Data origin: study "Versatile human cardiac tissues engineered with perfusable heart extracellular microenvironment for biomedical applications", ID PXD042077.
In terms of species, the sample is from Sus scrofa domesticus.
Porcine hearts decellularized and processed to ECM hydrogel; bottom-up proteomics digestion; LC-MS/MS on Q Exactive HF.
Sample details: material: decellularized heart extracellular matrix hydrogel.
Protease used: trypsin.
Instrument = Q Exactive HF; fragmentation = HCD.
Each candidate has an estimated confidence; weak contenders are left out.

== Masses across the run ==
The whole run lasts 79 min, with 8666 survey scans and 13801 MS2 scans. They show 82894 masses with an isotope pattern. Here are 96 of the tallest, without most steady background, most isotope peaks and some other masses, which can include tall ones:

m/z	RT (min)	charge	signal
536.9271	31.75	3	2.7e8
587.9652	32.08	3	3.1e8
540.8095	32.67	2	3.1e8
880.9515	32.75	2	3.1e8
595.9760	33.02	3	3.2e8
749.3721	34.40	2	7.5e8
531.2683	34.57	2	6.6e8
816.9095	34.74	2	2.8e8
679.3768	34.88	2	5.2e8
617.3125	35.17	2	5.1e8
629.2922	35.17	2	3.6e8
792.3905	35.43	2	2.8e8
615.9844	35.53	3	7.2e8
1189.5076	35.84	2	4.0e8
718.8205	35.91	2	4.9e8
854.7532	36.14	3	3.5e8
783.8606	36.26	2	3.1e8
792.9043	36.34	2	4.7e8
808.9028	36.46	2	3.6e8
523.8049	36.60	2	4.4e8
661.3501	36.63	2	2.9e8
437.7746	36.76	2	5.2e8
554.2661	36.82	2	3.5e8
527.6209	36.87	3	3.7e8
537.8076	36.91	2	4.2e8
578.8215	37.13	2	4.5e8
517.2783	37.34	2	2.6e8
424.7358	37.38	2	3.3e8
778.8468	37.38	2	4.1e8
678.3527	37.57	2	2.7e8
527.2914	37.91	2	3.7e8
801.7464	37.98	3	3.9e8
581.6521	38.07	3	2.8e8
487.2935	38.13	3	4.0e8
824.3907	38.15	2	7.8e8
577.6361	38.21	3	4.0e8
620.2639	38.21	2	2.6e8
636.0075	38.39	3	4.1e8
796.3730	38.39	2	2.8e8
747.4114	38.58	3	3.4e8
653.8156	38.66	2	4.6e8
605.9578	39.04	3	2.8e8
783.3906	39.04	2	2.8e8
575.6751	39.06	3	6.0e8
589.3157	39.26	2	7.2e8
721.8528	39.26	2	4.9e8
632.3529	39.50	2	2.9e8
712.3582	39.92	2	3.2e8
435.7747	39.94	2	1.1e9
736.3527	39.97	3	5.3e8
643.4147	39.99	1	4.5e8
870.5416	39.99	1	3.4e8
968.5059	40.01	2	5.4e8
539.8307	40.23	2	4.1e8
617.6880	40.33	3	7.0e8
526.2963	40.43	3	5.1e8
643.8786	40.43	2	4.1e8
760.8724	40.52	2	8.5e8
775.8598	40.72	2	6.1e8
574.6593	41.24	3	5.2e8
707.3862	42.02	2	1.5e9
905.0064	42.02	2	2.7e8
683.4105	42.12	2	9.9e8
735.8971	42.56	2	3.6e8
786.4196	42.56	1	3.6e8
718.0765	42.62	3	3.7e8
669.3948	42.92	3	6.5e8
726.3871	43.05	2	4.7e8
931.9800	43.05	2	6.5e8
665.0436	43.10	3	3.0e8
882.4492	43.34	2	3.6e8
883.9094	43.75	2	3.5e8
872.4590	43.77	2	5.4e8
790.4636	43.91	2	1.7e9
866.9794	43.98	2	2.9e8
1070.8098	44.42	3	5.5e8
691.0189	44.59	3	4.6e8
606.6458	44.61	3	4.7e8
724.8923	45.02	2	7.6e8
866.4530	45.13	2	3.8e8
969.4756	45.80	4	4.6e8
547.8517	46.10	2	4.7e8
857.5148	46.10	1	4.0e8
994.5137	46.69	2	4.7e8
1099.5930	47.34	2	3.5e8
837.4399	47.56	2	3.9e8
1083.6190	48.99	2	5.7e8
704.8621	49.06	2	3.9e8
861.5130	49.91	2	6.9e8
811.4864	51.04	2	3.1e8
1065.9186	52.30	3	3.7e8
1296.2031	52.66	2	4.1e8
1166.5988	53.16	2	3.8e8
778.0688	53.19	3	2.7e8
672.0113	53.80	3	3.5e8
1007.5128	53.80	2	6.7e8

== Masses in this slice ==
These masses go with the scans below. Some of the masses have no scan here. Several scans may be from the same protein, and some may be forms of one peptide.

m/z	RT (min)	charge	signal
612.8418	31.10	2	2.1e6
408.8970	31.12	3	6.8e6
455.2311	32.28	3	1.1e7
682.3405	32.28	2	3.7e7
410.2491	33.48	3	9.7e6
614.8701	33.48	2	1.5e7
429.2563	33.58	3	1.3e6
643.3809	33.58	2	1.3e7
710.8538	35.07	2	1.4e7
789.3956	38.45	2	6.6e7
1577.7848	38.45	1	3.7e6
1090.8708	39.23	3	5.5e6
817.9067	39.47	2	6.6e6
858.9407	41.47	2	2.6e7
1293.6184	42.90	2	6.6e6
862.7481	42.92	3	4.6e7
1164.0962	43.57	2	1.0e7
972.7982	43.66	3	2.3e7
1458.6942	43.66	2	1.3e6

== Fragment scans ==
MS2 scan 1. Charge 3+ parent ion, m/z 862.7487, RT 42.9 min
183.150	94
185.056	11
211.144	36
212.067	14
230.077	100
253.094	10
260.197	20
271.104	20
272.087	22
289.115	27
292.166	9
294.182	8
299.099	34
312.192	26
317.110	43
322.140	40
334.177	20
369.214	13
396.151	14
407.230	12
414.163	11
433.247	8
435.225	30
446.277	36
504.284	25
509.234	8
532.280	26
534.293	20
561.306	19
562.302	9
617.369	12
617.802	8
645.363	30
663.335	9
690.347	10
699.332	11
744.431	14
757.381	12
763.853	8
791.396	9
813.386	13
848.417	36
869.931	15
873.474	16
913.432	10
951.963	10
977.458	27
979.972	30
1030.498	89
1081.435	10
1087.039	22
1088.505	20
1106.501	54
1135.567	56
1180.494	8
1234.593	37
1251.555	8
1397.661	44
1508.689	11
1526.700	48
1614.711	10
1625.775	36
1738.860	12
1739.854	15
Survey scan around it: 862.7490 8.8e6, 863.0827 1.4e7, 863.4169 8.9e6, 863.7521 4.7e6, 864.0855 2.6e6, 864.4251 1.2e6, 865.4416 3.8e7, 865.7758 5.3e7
Call: DGGSPITGYLVEYKEEGTEDWIK (0.99)
From: Titin (A0A8D0P1X1)
Fragment assignments:
m/z 183.150: int PI-CO
m/z 211.144: int PI
m/z 212.067: b3-H2O
m/z 230.077: b3
m/z 260.197: y2
m/z 289.115: a4
m/z 292.166: int YK
m/z 294.182: int PIT-H2O
m/z 299.099: b4-H2O
m/z 312.192: int PIT
m/z 317.110: b4
m/z 322.140: int TGY
m/z 334.177: int GYL
m/z 369.214: int PITG
m/z 396.151: b5-H2O
m/z 414.163: b5
m/z 433.247: int GYLV
m/z 435.225: int ITGY
m/z 446.277: y3
m/z 509.234: b6-H2O
m/z 532.280: int PITGY
m/z 561.306: y4
m/z 617.802: y10²⁺
m/z 645.363: int PITGYL
m/z 690.347: y5
m/z 699.332: y11²⁺
m/z 763.853: y12²⁺
m/z 791.396: y6
m/z 813.386: y13²⁺
m/z 848.417: y7
m/z 869.931: y14²⁺
m/z 977.458: y8
m/z 979.972: y16²⁺
m/z 1030.498: y17²⁺
m/z 1087.039: y18²⁺
m/z 1106.501: y9
m/z 1135.567: y19²⁺
m/z 1234.593: y10
m/z 1397.661: y11
m/z 1508.689: y12-H2O
m/z 1526.700: y12
m/z 1625.775: y13
m/z 1738.860: y14
m/z 1739.854: y14 isotope

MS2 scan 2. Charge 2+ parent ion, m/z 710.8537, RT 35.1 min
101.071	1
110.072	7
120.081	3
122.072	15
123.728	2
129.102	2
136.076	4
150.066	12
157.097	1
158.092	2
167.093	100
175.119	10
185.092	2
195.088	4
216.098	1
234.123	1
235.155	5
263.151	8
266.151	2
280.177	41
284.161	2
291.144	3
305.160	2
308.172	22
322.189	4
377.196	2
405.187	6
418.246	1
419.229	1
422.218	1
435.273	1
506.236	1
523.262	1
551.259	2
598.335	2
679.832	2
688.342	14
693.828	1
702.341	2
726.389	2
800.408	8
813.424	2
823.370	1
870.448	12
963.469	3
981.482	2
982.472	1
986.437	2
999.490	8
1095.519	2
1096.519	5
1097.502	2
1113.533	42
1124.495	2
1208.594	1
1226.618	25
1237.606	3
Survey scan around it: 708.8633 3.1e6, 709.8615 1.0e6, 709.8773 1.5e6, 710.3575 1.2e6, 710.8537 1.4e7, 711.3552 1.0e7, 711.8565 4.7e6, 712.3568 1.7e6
Call: H(+57.02)LNEGSQYLFR (0.65) or (+57.02)-HLNEGSQYLFR (0.25)
The peaks do not settle the modification site.
From: Titin (A0A8D0P1X1)
Fragment assignments under the best match:
m/z 101.071: immonium Q
m/z 110.072: immonium H
m/z 120.081: immonium F
m/z 136.076: immonium Y
m/z 158.092: y1-NH3
m/z 167.093: a1
m/z 175.119: y1
m/z 216.098: int SQ
m/z 280.177: a2
m/z 305.160: y2-NH3
m/z 308.172: b2
m/z 322.189: y2
m/z 405.187: b3-NH3
m/z 418.246: y3-NH3
m/z 422.218: b3
m/z 435.273: y3
m/z 523.262: a4
m/z 551.259: b4
m/z 598.335: y4
m/z 702.341: parent-NH3²⁺
m/z 726.389: y5
m/z 813.424: y6
m/z 823.370: b7
m/z 870.448: y7
m/z 981.482: y8-H2O
m/z 982.472: y8-NH3
m/z 986.437: b8
m/z 999.490: y8
m/z 1095.519: y9-H2O
m/z 1113.533: y9
m/z 1226.618: y10

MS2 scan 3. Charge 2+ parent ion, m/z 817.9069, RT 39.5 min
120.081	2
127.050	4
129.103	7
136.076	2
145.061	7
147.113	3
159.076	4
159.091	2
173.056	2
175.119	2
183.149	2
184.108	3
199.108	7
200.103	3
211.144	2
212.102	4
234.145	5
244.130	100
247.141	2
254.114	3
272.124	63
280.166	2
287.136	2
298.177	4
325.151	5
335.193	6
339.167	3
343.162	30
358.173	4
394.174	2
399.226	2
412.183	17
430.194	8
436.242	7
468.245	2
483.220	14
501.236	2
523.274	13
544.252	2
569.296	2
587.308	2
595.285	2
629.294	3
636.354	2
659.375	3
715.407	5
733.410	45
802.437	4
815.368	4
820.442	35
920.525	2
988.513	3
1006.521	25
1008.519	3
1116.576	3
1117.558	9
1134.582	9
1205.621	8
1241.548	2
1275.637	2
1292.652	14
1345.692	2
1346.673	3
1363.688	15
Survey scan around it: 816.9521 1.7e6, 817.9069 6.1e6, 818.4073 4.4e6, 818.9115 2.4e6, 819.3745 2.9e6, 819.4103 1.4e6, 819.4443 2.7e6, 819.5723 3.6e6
Call: (+57.02)-DVASAQWSPLSTTSK (0.85)
From: Titin (A0A8D0P1X1)
Fragment assignments:
m/z 129.103: y1-H2O
m/z 145.061: a1
m/z 147.113: y1
m/z 159.076: int AS
m/z 159.091: immonium W
m/z 173.056: b1
m/z 183.149: int PL-CO
m/z 200.103: int AQ
m/z 211.144: int PL
m/z 234.145: y2
m/z 244.130: a2
m/z 254.114: b2-H2O
m/z 272.124: b2
m/z 280.166: int SPL-H2O
m/z 287.136: int SAQ
m/z 298.177: int SPL
m/z 325.151: b3-H2O
m/z 335.193: y3
m/z 343.162: b3
m/z 358.173: int ASAQ
m/z 399.226: int PLST
m/z 412.183: b4-H2O
m/z 430.194: b4
m/z 436.242: y4
m/z 483.220: b5-H2O
m/z 501.236: b5
m/z 523.274: y5
m/z 587.308: int PLSTTS
m/z 629.294: b6
m/z 636.354: y6
m/z 715.407: y7-H2O
m/z 733.410: y7
m/z 802.437: y8-H2O
m/z 815.368: b7
m/z 820.442: y8
m/z 988.513: y9-H2O
m/z 1006.521: y9
m/z 1116.576: y10-H2O
m/z 1117.558: y10-NH3
m/z 1134.582: y10
m/z 1205.621: y11
m/z 1292.652: y12
m/z 1346.673: y13-NH3
m/z 1363.688: y13

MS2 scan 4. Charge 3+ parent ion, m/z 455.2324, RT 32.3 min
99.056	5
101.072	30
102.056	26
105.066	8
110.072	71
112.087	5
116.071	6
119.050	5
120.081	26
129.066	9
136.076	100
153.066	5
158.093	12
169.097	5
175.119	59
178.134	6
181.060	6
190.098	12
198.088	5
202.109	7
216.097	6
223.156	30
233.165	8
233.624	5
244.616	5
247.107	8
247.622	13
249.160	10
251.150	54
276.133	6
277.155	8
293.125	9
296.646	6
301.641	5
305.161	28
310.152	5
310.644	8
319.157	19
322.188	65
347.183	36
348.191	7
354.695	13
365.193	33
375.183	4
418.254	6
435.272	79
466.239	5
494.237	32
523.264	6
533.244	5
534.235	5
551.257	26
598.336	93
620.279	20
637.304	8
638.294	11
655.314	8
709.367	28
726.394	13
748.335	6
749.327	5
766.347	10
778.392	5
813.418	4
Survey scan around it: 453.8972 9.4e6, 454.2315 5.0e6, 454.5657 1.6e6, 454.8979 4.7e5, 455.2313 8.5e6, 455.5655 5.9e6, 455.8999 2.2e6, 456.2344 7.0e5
Call: HLNEGSQYLFR (0.99)
From: Titin (A0A8D0P1X1)
Fragment assignments:
m/z 101.072: immonium Q
m/z 102.056: immonium E
m/z 110.072: immonium H
m/z 112.087: immonium R-NH3
m/z 120.081: immonium F
m/z 136.076: immonium Y
m/z 158.093: y1-NH3
m/z 175.119: y1
m/z 198.088: int SQ-H2O
m/z 216.097: int SQ
m/z 223.156: a2
m/z 247.622: b4²⁺
m/z 249.160: int YL-CO
m/z 251.150: b2
m/z 276.133: b5²⁺
m/z 277.155: int YL
m/z 305.161: y2-NH3
m/z 310.644: b6-H2O²⁺
m/z 322.188: y2
m/z 347.183: b3-H2O
m/z 365.193: b3
m/z 435.272: y3
m/z 466.239: a4
m/z 494.237: b4
m/z 523.264: a5
m/z 533.244: b5-H2O
m/z 534.235: b5-NH3
m/z 551.257: b5
m/z 598.336: y4
m/z 620.279: b6-H2O
m/z 638.294: b6
m/z 709.367: y5-NH3
m/z 726.394: y5
m/z 748.335: b7-H2O
m/z 749.327: b7-NH3
m/z 766.347: b7

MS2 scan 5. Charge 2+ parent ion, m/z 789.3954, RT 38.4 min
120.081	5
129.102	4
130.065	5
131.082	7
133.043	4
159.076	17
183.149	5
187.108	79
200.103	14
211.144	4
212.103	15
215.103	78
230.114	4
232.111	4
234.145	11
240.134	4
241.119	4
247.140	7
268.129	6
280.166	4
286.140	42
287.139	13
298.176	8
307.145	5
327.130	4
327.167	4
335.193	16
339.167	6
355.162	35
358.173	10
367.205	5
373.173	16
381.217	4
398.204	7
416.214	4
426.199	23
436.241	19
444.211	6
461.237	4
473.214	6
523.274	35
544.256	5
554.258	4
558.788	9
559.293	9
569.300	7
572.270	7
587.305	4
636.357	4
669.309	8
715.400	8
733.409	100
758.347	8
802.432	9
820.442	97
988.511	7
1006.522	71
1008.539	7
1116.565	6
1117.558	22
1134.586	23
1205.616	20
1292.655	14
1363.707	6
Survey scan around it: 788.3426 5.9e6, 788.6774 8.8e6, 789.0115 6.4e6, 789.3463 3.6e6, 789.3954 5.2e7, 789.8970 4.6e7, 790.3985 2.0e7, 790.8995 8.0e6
Relative to scan 3, the neutral mass is about 57.02 Da lighter. Shared peaks include that scan's y5, y6, y7, y8, y9, y10, y11 and y12. Shifted by that mass: scan 3's b2 to 215.103, b3 to 286.140, b4 to 373.173, b5 to 444.211, b6 to 572.270.
Call: DVASAQWSPLSTTSK (0.99)
From: Titin (A0A8D0P1X1)
Fragment assignments:
m/z 129.102: y1-H2O
m/z 131.082: int AS-CO
m/z 159.076: int AS
m/z 183.149: int PL-CO
m/z 187.108: a2
m/z 200.103: int AQ
m/z 211.144: int PL
m/z 212.103: int ASA-H2O
m/z 215.103: b2
m/z 230.114: int ASA
m/z 234.145: y2
m/z 268.129: b3-H2O
m/z 280.166: int SPL-H2O
m/z 286.140: b3
m/z 298.176: int SPL
m/z 335.193: y3
m/z 355.162: b4-H2O
m/z 358.173: int ASAQ
m/z 367.205: y7²⁺
m/z 373.173: b4
m/z 416.214: a5
m/z 426.199: b5-H2O
m/z 436.241: y4
m/z 444.211: b5
m/z 473.214: int SAQW
m/z 523.274: y5
m/z 554.258: b6-H2O
m/z 558.788: y10-H2O²⁺
m/z 559.293: y10-H2O²⁺ isotope
m/z 572.270: b6
m/z 587.305: int PLSTTS
m/z 636.357: y6
m/z 715.400: y7-H2O
m/z 733.409: y7
m/z 758.347: b7
m/z 802.432: y8-H2O
m/z 820.442: y8
m/z 988.511: y9-H2O
m/z 1006.522: y9
m/z 1116.565: y10-H2O
m/z 1117.558: y10-NH3
m/z 1134.586: y10
m/z 1205.616: y11
m/z 1292.655: y12

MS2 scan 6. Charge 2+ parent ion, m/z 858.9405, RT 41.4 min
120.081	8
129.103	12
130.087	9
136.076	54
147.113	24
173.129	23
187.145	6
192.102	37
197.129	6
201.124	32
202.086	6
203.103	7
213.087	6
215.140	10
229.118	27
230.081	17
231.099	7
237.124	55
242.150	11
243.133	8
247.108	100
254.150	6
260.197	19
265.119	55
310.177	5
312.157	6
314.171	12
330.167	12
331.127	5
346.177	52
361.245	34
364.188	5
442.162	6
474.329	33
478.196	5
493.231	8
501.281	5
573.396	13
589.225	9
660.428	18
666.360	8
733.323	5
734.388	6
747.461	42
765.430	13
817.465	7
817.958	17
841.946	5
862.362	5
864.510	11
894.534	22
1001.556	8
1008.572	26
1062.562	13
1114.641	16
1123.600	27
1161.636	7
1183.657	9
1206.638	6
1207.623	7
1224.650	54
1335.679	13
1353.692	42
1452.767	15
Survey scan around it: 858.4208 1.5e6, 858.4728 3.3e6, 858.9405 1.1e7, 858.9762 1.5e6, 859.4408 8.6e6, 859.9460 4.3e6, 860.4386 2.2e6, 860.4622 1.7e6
Call: YTVETDNFSSVLTIK (0.99)
From: Titin (A0A8D0P1X1)
Fragment assignments:
m/z 120.081: immonium F
m/z 129.103: y1-H2O
m/z 130.087: y1-NH3
m/z 136.076: immonium Y
m/z 147.113: y1
m/z 173.129: int TV-CO
m/z 187.145: int LT-CO
m/z 197.129: int LT-H2O
m/z 201.124: int TV
m/z 203.103: int ET-CO
m/z 213.087: int ET-H2O
m/z 215.140: int LT
m/z 229.118: int VE
m/z 231.099: int ET
m/z 237.124: a2
m/z 247.108: b2-H2O
m/z 260.197: y2
m/z 265.119: b2
m/z 312.157: int TVE-H2O
m/z 330.167: int TVE
m/z 331.127: int TDN
m/z 346.177: b3-H2O
m/z 361.245: y3
m/z 364.188: b3
m/z 474.329: y4
m/z 478.196: int TDNF
m/z 493.231: b4
m/z 573.396: y5
m/z 660.428: y6
m/z 747.461: y7
m/z 894.534: y8
m/z 1008.572: y9
m/z 1123.600: y10
m/z 1206.638: y11-H2O
m/z 1207.623: y11-NH3
m/z 1224.650: y11
m/z 1335.679: y12-H2O
m/z 1353.692: y12
m/z 1452.767: y13

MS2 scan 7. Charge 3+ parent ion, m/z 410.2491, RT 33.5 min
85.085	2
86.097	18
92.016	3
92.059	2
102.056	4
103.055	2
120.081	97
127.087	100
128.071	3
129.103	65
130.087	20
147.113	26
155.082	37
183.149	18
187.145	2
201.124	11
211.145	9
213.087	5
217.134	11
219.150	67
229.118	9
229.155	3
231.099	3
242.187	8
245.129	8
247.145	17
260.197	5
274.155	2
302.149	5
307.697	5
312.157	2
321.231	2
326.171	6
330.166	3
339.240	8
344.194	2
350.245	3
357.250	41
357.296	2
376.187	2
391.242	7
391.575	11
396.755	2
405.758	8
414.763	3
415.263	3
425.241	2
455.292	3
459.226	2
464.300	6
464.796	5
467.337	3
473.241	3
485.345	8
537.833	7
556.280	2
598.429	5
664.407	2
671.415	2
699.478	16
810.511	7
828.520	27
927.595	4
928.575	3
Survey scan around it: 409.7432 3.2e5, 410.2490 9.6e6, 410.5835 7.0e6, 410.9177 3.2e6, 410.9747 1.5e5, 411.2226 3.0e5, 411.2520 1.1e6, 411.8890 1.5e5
Call: GPFVETLKPIK (0.99)
From: Titin (A0A8D0P1X1)
Fragment assignments:
m/z 86.097: immonium L/I
m/z 102.056: immonium E
m/z 120.081: immonium F
m/z 127.087: a2
m/z 129.103: y1-H2O
m/z 130.087: y1-NH3
m/z 147.113: y1
m/z 155.082: b2
m/z 183.149: int PI-CO
m/z 201.124: int VE-CO
m/z 211.145: int PI
m/z 213.087: int ET-H2O
m/z 217.134: int PF-CO
m/z 219.150: int FV-CO
m/z 229.118: int VE
m/z 231.099: int ET
m/z 242.187: y2-H2O
m/z 245.129: int PF
m/z 247.145: int FV
m/z 260.197: y2
m/z 274.155: a3
m/z 302.149: b3
m/z 312.157: int VET-H2O
m/z 330.166: int VET
m/z 339.240: y3-H2O
m/z 350.245: y6²⁺
m/z 357.250: y3
m/z 376.187: int FVE
m/z 391.242: y10³⁺
m/z 405.758: y7-H2O²⁺
m/z 414.763: y7²⁺
m/z 415.263: y7²⁺ isotope
m/z 455.292: y8-H2O²⁺
m/z 464.300: y8²⁺
m/z 467.337: y4-H2O
m/z 473.241: int PFVE
m/z 485.345: y4
m/z 537.833: y9²⁺
m/z 598.429: y5
m/z 699.478: y6
m/z 810.511: y7-H2O
m/z 828.520: y7
m/z 927.595: y8

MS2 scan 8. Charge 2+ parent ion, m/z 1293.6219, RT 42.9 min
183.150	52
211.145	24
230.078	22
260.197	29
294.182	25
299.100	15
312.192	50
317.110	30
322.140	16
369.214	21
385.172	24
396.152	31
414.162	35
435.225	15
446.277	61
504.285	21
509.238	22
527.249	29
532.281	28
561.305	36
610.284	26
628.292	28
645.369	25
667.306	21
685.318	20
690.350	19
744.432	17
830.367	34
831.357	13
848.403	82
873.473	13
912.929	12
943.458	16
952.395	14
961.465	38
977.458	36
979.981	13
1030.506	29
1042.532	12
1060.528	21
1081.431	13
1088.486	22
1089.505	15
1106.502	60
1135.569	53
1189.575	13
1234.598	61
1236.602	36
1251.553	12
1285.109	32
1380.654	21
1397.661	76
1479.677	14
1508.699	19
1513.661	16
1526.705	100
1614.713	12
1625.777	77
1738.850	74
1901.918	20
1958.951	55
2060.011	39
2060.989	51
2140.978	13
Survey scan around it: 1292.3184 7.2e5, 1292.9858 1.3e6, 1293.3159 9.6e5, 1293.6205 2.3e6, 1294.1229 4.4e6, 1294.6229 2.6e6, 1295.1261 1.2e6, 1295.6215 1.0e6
The same neutral mass as scan 1, in a different charge state and at about the same time. The peaks in common include that scan's y9, y10, y11, y12, y13, y16²⁺, y17²⁺ and y19²⁺.
Call: DGGSPITGYLVEYKEEGTEDWIK (0.99)
From: Titin (A0A8D0P1X1)
Fragment assignments:
m/z 183.150: int PI-CO
m/z 211.145: int PI
m/z 230.078: b3
m/z 260.197: y2
m/z 294.182: int PIT-H2O
m/z 299.100: b4-H2O
m/z 312.192: int PIT
m/z 317.110: b4
m/z 322.140: int TGY
m/z 369.214: int PITG
m/z 396.152: b5-H2O
m/z 414.162: b5
m/z 435.225: int ITGY
m/z 446.277: y3
m/z 509.238: b6-H2O
m/z 527.249: b6
m/z 532.281: int PITGY
m/z 561.305: y4
m/z 610.284: b7-H2O
m/z 628.292: b7
m/z 667.306: b8-H2O
m/z 685.318: b8
m/z 690.350: y5
m/z 830.367: b9-H2O
m/z 943.458: b10-H2O
m/z 961.465: b10
m/z 977.458: y8
m/z 979.981: y16²⁺
m/z 1030.506: y17²⁺
m/z 1042.532: b11-H2O
m/z 1060.528: b11
m/z 1088.486: y9-H2O
m/z 1106.502: y9
m/z 1135.569: y19²⁺
m/z 1189.575: b12
m/z 1234.598: y10
m/z 1285.109: parent-NH3²⁺
m/z 1397.661: y11
m/z 1508.699: y12-H2O
m/z 1526.705: y12
m/z 1625.777: y13
m/z 1901.918: y15
m/z 1958.951: y16
m/z 2060.011: y17
m/z 2140.978: b20

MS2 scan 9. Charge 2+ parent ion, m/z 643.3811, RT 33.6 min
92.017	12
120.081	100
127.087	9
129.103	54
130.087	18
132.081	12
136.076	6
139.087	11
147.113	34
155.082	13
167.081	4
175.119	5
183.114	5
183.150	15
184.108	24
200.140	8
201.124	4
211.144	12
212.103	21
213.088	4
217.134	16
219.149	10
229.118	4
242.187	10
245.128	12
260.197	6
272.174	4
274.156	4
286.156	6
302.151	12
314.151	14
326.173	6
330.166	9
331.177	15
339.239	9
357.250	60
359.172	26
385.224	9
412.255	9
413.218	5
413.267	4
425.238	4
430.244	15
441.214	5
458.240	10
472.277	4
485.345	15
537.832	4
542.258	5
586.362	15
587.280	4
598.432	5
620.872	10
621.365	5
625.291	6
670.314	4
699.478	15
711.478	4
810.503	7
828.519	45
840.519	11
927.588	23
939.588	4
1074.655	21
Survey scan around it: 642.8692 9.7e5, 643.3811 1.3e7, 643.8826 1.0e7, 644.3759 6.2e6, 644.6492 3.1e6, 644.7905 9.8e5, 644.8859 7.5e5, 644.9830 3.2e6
Against scan 7, the neutral mass is about 57.02 Da heavier. Recurring here: scan 7's y2, y3, y4, y5, y6, y7, y8 and y9²⁺. Moved by the same mass: that scan's b2 to 212.103, b3 to 359.172.
Call: (+57.02)-GPFVETLKPIK (0.85)
From: Titin (A0A8D0P1X1)
Fragment assignments:
m/z 120.081: immonium F
m/z 129.103: y1-H2O
m/z 130.087: y1-NH3
m/z 147.113: y1
m/z 183.150: int PI-CO
m/z 184.108: a2
m/z 201.124: int VE-CO
m/z 211.144: int PI
m/z 212.103: b2
m/z 217.134: int PF-CO
m/z 229.118: int VE
m/z 242.187: y2-H2O
m/z 245.128: int PF
m/z 260.197: y2
m/z 330.166: int VET
m/z 331.177: a3
m/z 339.239: y3-H2O
m/z 357.250: y3
m/z 359.172: b3
m/z 430.244: a4
m/z 458.240: b4
m/z 472.277: int ETLK
m/z 485.345: y4
m/z 537.832: y9²⁺
m/z 586.362: y10²⁺
m/z 587.280: b5
m/z 598.432: y5
m/z 670.314: b6-H2O
m/z 699.478: y6
m/z 810.503: y7-H2O
m/z 828.519: y7
m/z 927.588: y8
m/z 1074.655: y9

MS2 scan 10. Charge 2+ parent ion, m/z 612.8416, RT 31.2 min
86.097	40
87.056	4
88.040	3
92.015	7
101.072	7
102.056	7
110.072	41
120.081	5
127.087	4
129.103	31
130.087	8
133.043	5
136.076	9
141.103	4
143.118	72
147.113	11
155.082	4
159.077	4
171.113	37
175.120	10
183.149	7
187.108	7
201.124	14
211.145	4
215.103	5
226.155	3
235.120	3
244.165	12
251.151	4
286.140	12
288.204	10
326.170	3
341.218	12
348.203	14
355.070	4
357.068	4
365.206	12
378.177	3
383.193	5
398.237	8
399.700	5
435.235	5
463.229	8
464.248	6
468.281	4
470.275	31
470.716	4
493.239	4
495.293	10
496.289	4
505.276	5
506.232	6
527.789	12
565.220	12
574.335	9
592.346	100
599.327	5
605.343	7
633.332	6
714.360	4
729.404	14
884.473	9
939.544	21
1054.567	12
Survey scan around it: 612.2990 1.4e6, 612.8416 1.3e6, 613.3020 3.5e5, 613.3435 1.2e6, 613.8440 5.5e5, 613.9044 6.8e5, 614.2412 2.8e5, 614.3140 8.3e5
Call: AVDPLHPPGPPK (0.99)
From: Titin (A0A8D0P1X1)
Fragment assignments:
m/z 86.097: immonium L/I
m/z 88.040: immonium D
m/z 110.072: immonium H
m/z 127.087: int PG-CO
m/z 129.103: y1-H2O
m/z 130.087: y1-NH3
m/z 143.118: a2
m/z 147.113: y1
m/z 155.082: int PG
m/z 171.113: b2
m/z 183.149: int PL-CO
m/z 187.108: int VD-CO
m/z 211.145: int PL
m/z 215.103: int VD
m/z 226.155: y2-H2O
m/z 235.120: int HP
m/z 244.165: y2
m/z 251.151: int LH
m/z 286.140: b3
m/z 326.170: int DPL
m/z 341.218: y3
m/z 348.203: int PLH
m/z 365.206: y7²⁺
m/z 383.193: b4
m/z 398.237: y4
m/z 463.229: int DPLH
m/z 470.275: y9²⁺
m/z 495.293: y5
m/z 527.789: y10²⁺
m/z 592.346: y6
m/z 599.327: int PLHPPG
m/z 605.343: a6
m/z 633.332: b6
m/z 729.404: y7
m/z 939.544: y9
m/z 1054.567: y10

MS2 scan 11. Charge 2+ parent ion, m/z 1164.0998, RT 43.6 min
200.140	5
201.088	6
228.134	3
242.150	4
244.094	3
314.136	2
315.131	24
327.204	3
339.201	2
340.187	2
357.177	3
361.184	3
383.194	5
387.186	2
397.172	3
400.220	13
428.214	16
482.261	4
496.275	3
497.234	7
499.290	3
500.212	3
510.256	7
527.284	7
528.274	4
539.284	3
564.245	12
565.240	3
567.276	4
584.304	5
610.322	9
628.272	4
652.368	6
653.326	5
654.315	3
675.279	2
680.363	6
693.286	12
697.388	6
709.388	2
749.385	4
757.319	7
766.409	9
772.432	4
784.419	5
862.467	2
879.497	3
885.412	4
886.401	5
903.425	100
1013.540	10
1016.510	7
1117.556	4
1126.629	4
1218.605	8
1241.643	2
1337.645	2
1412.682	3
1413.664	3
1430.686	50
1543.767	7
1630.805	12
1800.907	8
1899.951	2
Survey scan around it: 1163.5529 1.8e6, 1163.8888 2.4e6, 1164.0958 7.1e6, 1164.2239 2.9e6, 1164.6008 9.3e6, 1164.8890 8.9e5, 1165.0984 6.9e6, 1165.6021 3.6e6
Call: AENIVGLSLPDTTIPIEC(+57.02)QEK (0.99)
From: Titin (A0A8D0P1X1)
Fragment assignments:
m/z 200.140: int NI-CO
m/z 201.088: b2
m/z 228.134: int NI
m/z 244.094: int EN
m/z 314.136: int PDT
m/z 315.131: b3
m/z 327.204: int NIV
m/z 340.187: int PIE
m/z 357.177: int ENI
m/z 387.186: y3-NH3
m/z 400.220: a4
m/z 428.214: b4
m/z 499.290: a5
m/z 510.256: b5-NH3
m/z 527.284: b5
m/z 564.245: y4
m/z 567.276: b6-NH3
m/z 584.304: b6
m/z 628.272: int PIEC(+57.02)Q
m/z 675.279: y5-H2O
m/z 680.363: b7-NH3
m/z 693.286: y5
m/z 697.388: b7
m/z 757.319: int PIEC(+57.02)QE
m/z 766.409: b8-H2O
m/z 784.419: b8
m/z 879.497: b9-H2O
m/z 885.412: y7-H2O
m/z 886.401: y7-NH3
m/z 903.425: y7
m/z 1016.510: y8
m/z 1117.556: y9
m/z 1218.605: y10
m/z 1412.682: y12-H2O
m/z 1413.664: y12-NH3
m/z 1430.686: y12
m/z 1543.767: y13
m/z 1630.805: y14
m/z 1800.907: y16

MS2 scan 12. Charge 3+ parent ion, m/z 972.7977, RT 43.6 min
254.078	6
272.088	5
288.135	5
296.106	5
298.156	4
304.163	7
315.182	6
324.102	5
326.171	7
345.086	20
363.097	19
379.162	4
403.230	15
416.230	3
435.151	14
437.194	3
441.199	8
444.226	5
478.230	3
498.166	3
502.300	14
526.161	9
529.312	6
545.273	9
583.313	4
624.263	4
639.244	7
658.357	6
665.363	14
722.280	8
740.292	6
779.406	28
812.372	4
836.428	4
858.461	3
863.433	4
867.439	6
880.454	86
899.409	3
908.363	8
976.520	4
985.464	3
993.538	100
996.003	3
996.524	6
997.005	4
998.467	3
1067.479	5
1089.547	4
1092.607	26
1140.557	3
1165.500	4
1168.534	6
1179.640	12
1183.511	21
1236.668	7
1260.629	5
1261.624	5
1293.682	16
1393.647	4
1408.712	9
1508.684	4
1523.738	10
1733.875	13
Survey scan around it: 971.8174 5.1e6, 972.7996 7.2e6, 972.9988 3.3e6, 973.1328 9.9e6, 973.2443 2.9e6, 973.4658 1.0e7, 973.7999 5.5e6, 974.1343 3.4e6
Call: DSC(+57.02)YLTWKEPLDDGGSVITNYVVER (0.99)
From: Titin (A0A8D0P1X1)
Fragment assignments:
m/z 288.135: int TW
m/z 296.106: int C(+57.02)Y-CO
m/z 304.163: y2
m/z 315.182: int WK
m/z 324.102: int C(+57.02)Y
m/z 326.171: int PLD
m/z 345.086: b3-H2O
m/z 363.097: b3
m/z 379.162: int TNY
m/z 403.230: y3
m/z 416.230: int TWK
m/z 441.199: int PLDD
m/z 444.226: int WKE
m/z 478.230: int TNYV
m/z 498.166: a4
m/z 502.300: y4
m/z 526.161: b4
m/z 529.312: int LTWK
m/z 545.273: int TWKE
m/z 639.244: b5
m/z 665.363: y5
m/z 722.280: b6-H2O
m/z 740.292: b6
m/z 779.406: y6
m/z 863.433: y7-NH3
m/z 867.439: y16²⁺
m/z 880.454: y7
m/z 908.363: b7-H2O
m/z 976.520: y8-NH3
m/z 993.538: y8
m/z 996.003: y18²⁺
m/z 1092.607: y9
m/z 1165.500: b9-H2O
m/z 1179.640: y10
m/z 1183.511: b9
m/z 1236.668: y11
m/z 1293.682: y12
m/z 1393.647: b11
m/z 1408.712: y13
m/z 1508.684: b12
m/z 1523.738: y14
m/z 1733.875: y16

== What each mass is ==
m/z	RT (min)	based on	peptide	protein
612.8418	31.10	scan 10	AVDPLHPPGPPK	Titin (A0A8D0P1X1)
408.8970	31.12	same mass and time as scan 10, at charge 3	AVDPLHPPGPPK	Titin (A0A8D0P1X1)
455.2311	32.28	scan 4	HLNEGSQYLFR	Titin (A0A8D0P1X1)
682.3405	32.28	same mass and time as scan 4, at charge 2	HLNEGSQYLFR	Titin (A0A8D0P1X1)
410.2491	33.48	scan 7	GPFVETLKPIK	Titin (A0A8D0P1X1)
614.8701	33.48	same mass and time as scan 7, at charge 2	GPFVETLKPIK	Titin (A0A8D0P1X1)
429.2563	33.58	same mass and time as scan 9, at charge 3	(+57.02)-GPFVETLKPIK	Titin (A0A8D0P1X1)
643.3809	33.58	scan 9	(+57.02)-GPFVETLKPIK	Titin (A0A8D0P1X1)
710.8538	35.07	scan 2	H(+57.02)LNEGSQYLFR (site uncertain)	Titin (A0A8D0P1X1)
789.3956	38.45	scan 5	DVASAQWSPLSTTSK	Titin (A0A8D0P1X1)
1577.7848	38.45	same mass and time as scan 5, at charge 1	DVASAQWSPLSTTSK	Titin (A0A8D0P1X1)
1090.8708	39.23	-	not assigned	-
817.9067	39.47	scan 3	(+57.02)-DVASAQWSPLSTTSK	Titin (A0A8D0P1X1)
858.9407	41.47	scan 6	YTVETDNFSSVLTIK	Titin (A0A8D0P1X1)
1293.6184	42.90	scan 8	DGGSPITGYLVEYKEEGTEDWIK	Titin (A0A8D0P1X1)
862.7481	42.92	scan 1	DGGSPITGYLVEYKEEGTEDWIK	Titin (A0A8D0P1X1)
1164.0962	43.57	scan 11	AENIVGLSLPDTTIPIEC(+57.02)QEK	Titin (A0A8D0P1X1)
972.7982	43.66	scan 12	DSC(+57.02)YLTWKEPLDDGGSVITNYVVER	Titin (A0A8D0P1X1)
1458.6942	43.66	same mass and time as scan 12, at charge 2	DSC(+57.02)YLTWKEPLDDGGSVITNYVVER	Titin (A0A8D0P1X1)

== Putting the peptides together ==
- Scans 1, 2, 3, 4, 5, 6, 7, 8, 9, 10, 11 and 12: 8 peptides of Titin (A0A8D0P1X1). These scans cover residues 10932-10956, 10958-10972, 10980-10990, 11000-11022, 11044-11066, 11092-11112 and 11165-11179 of its 27034 residues.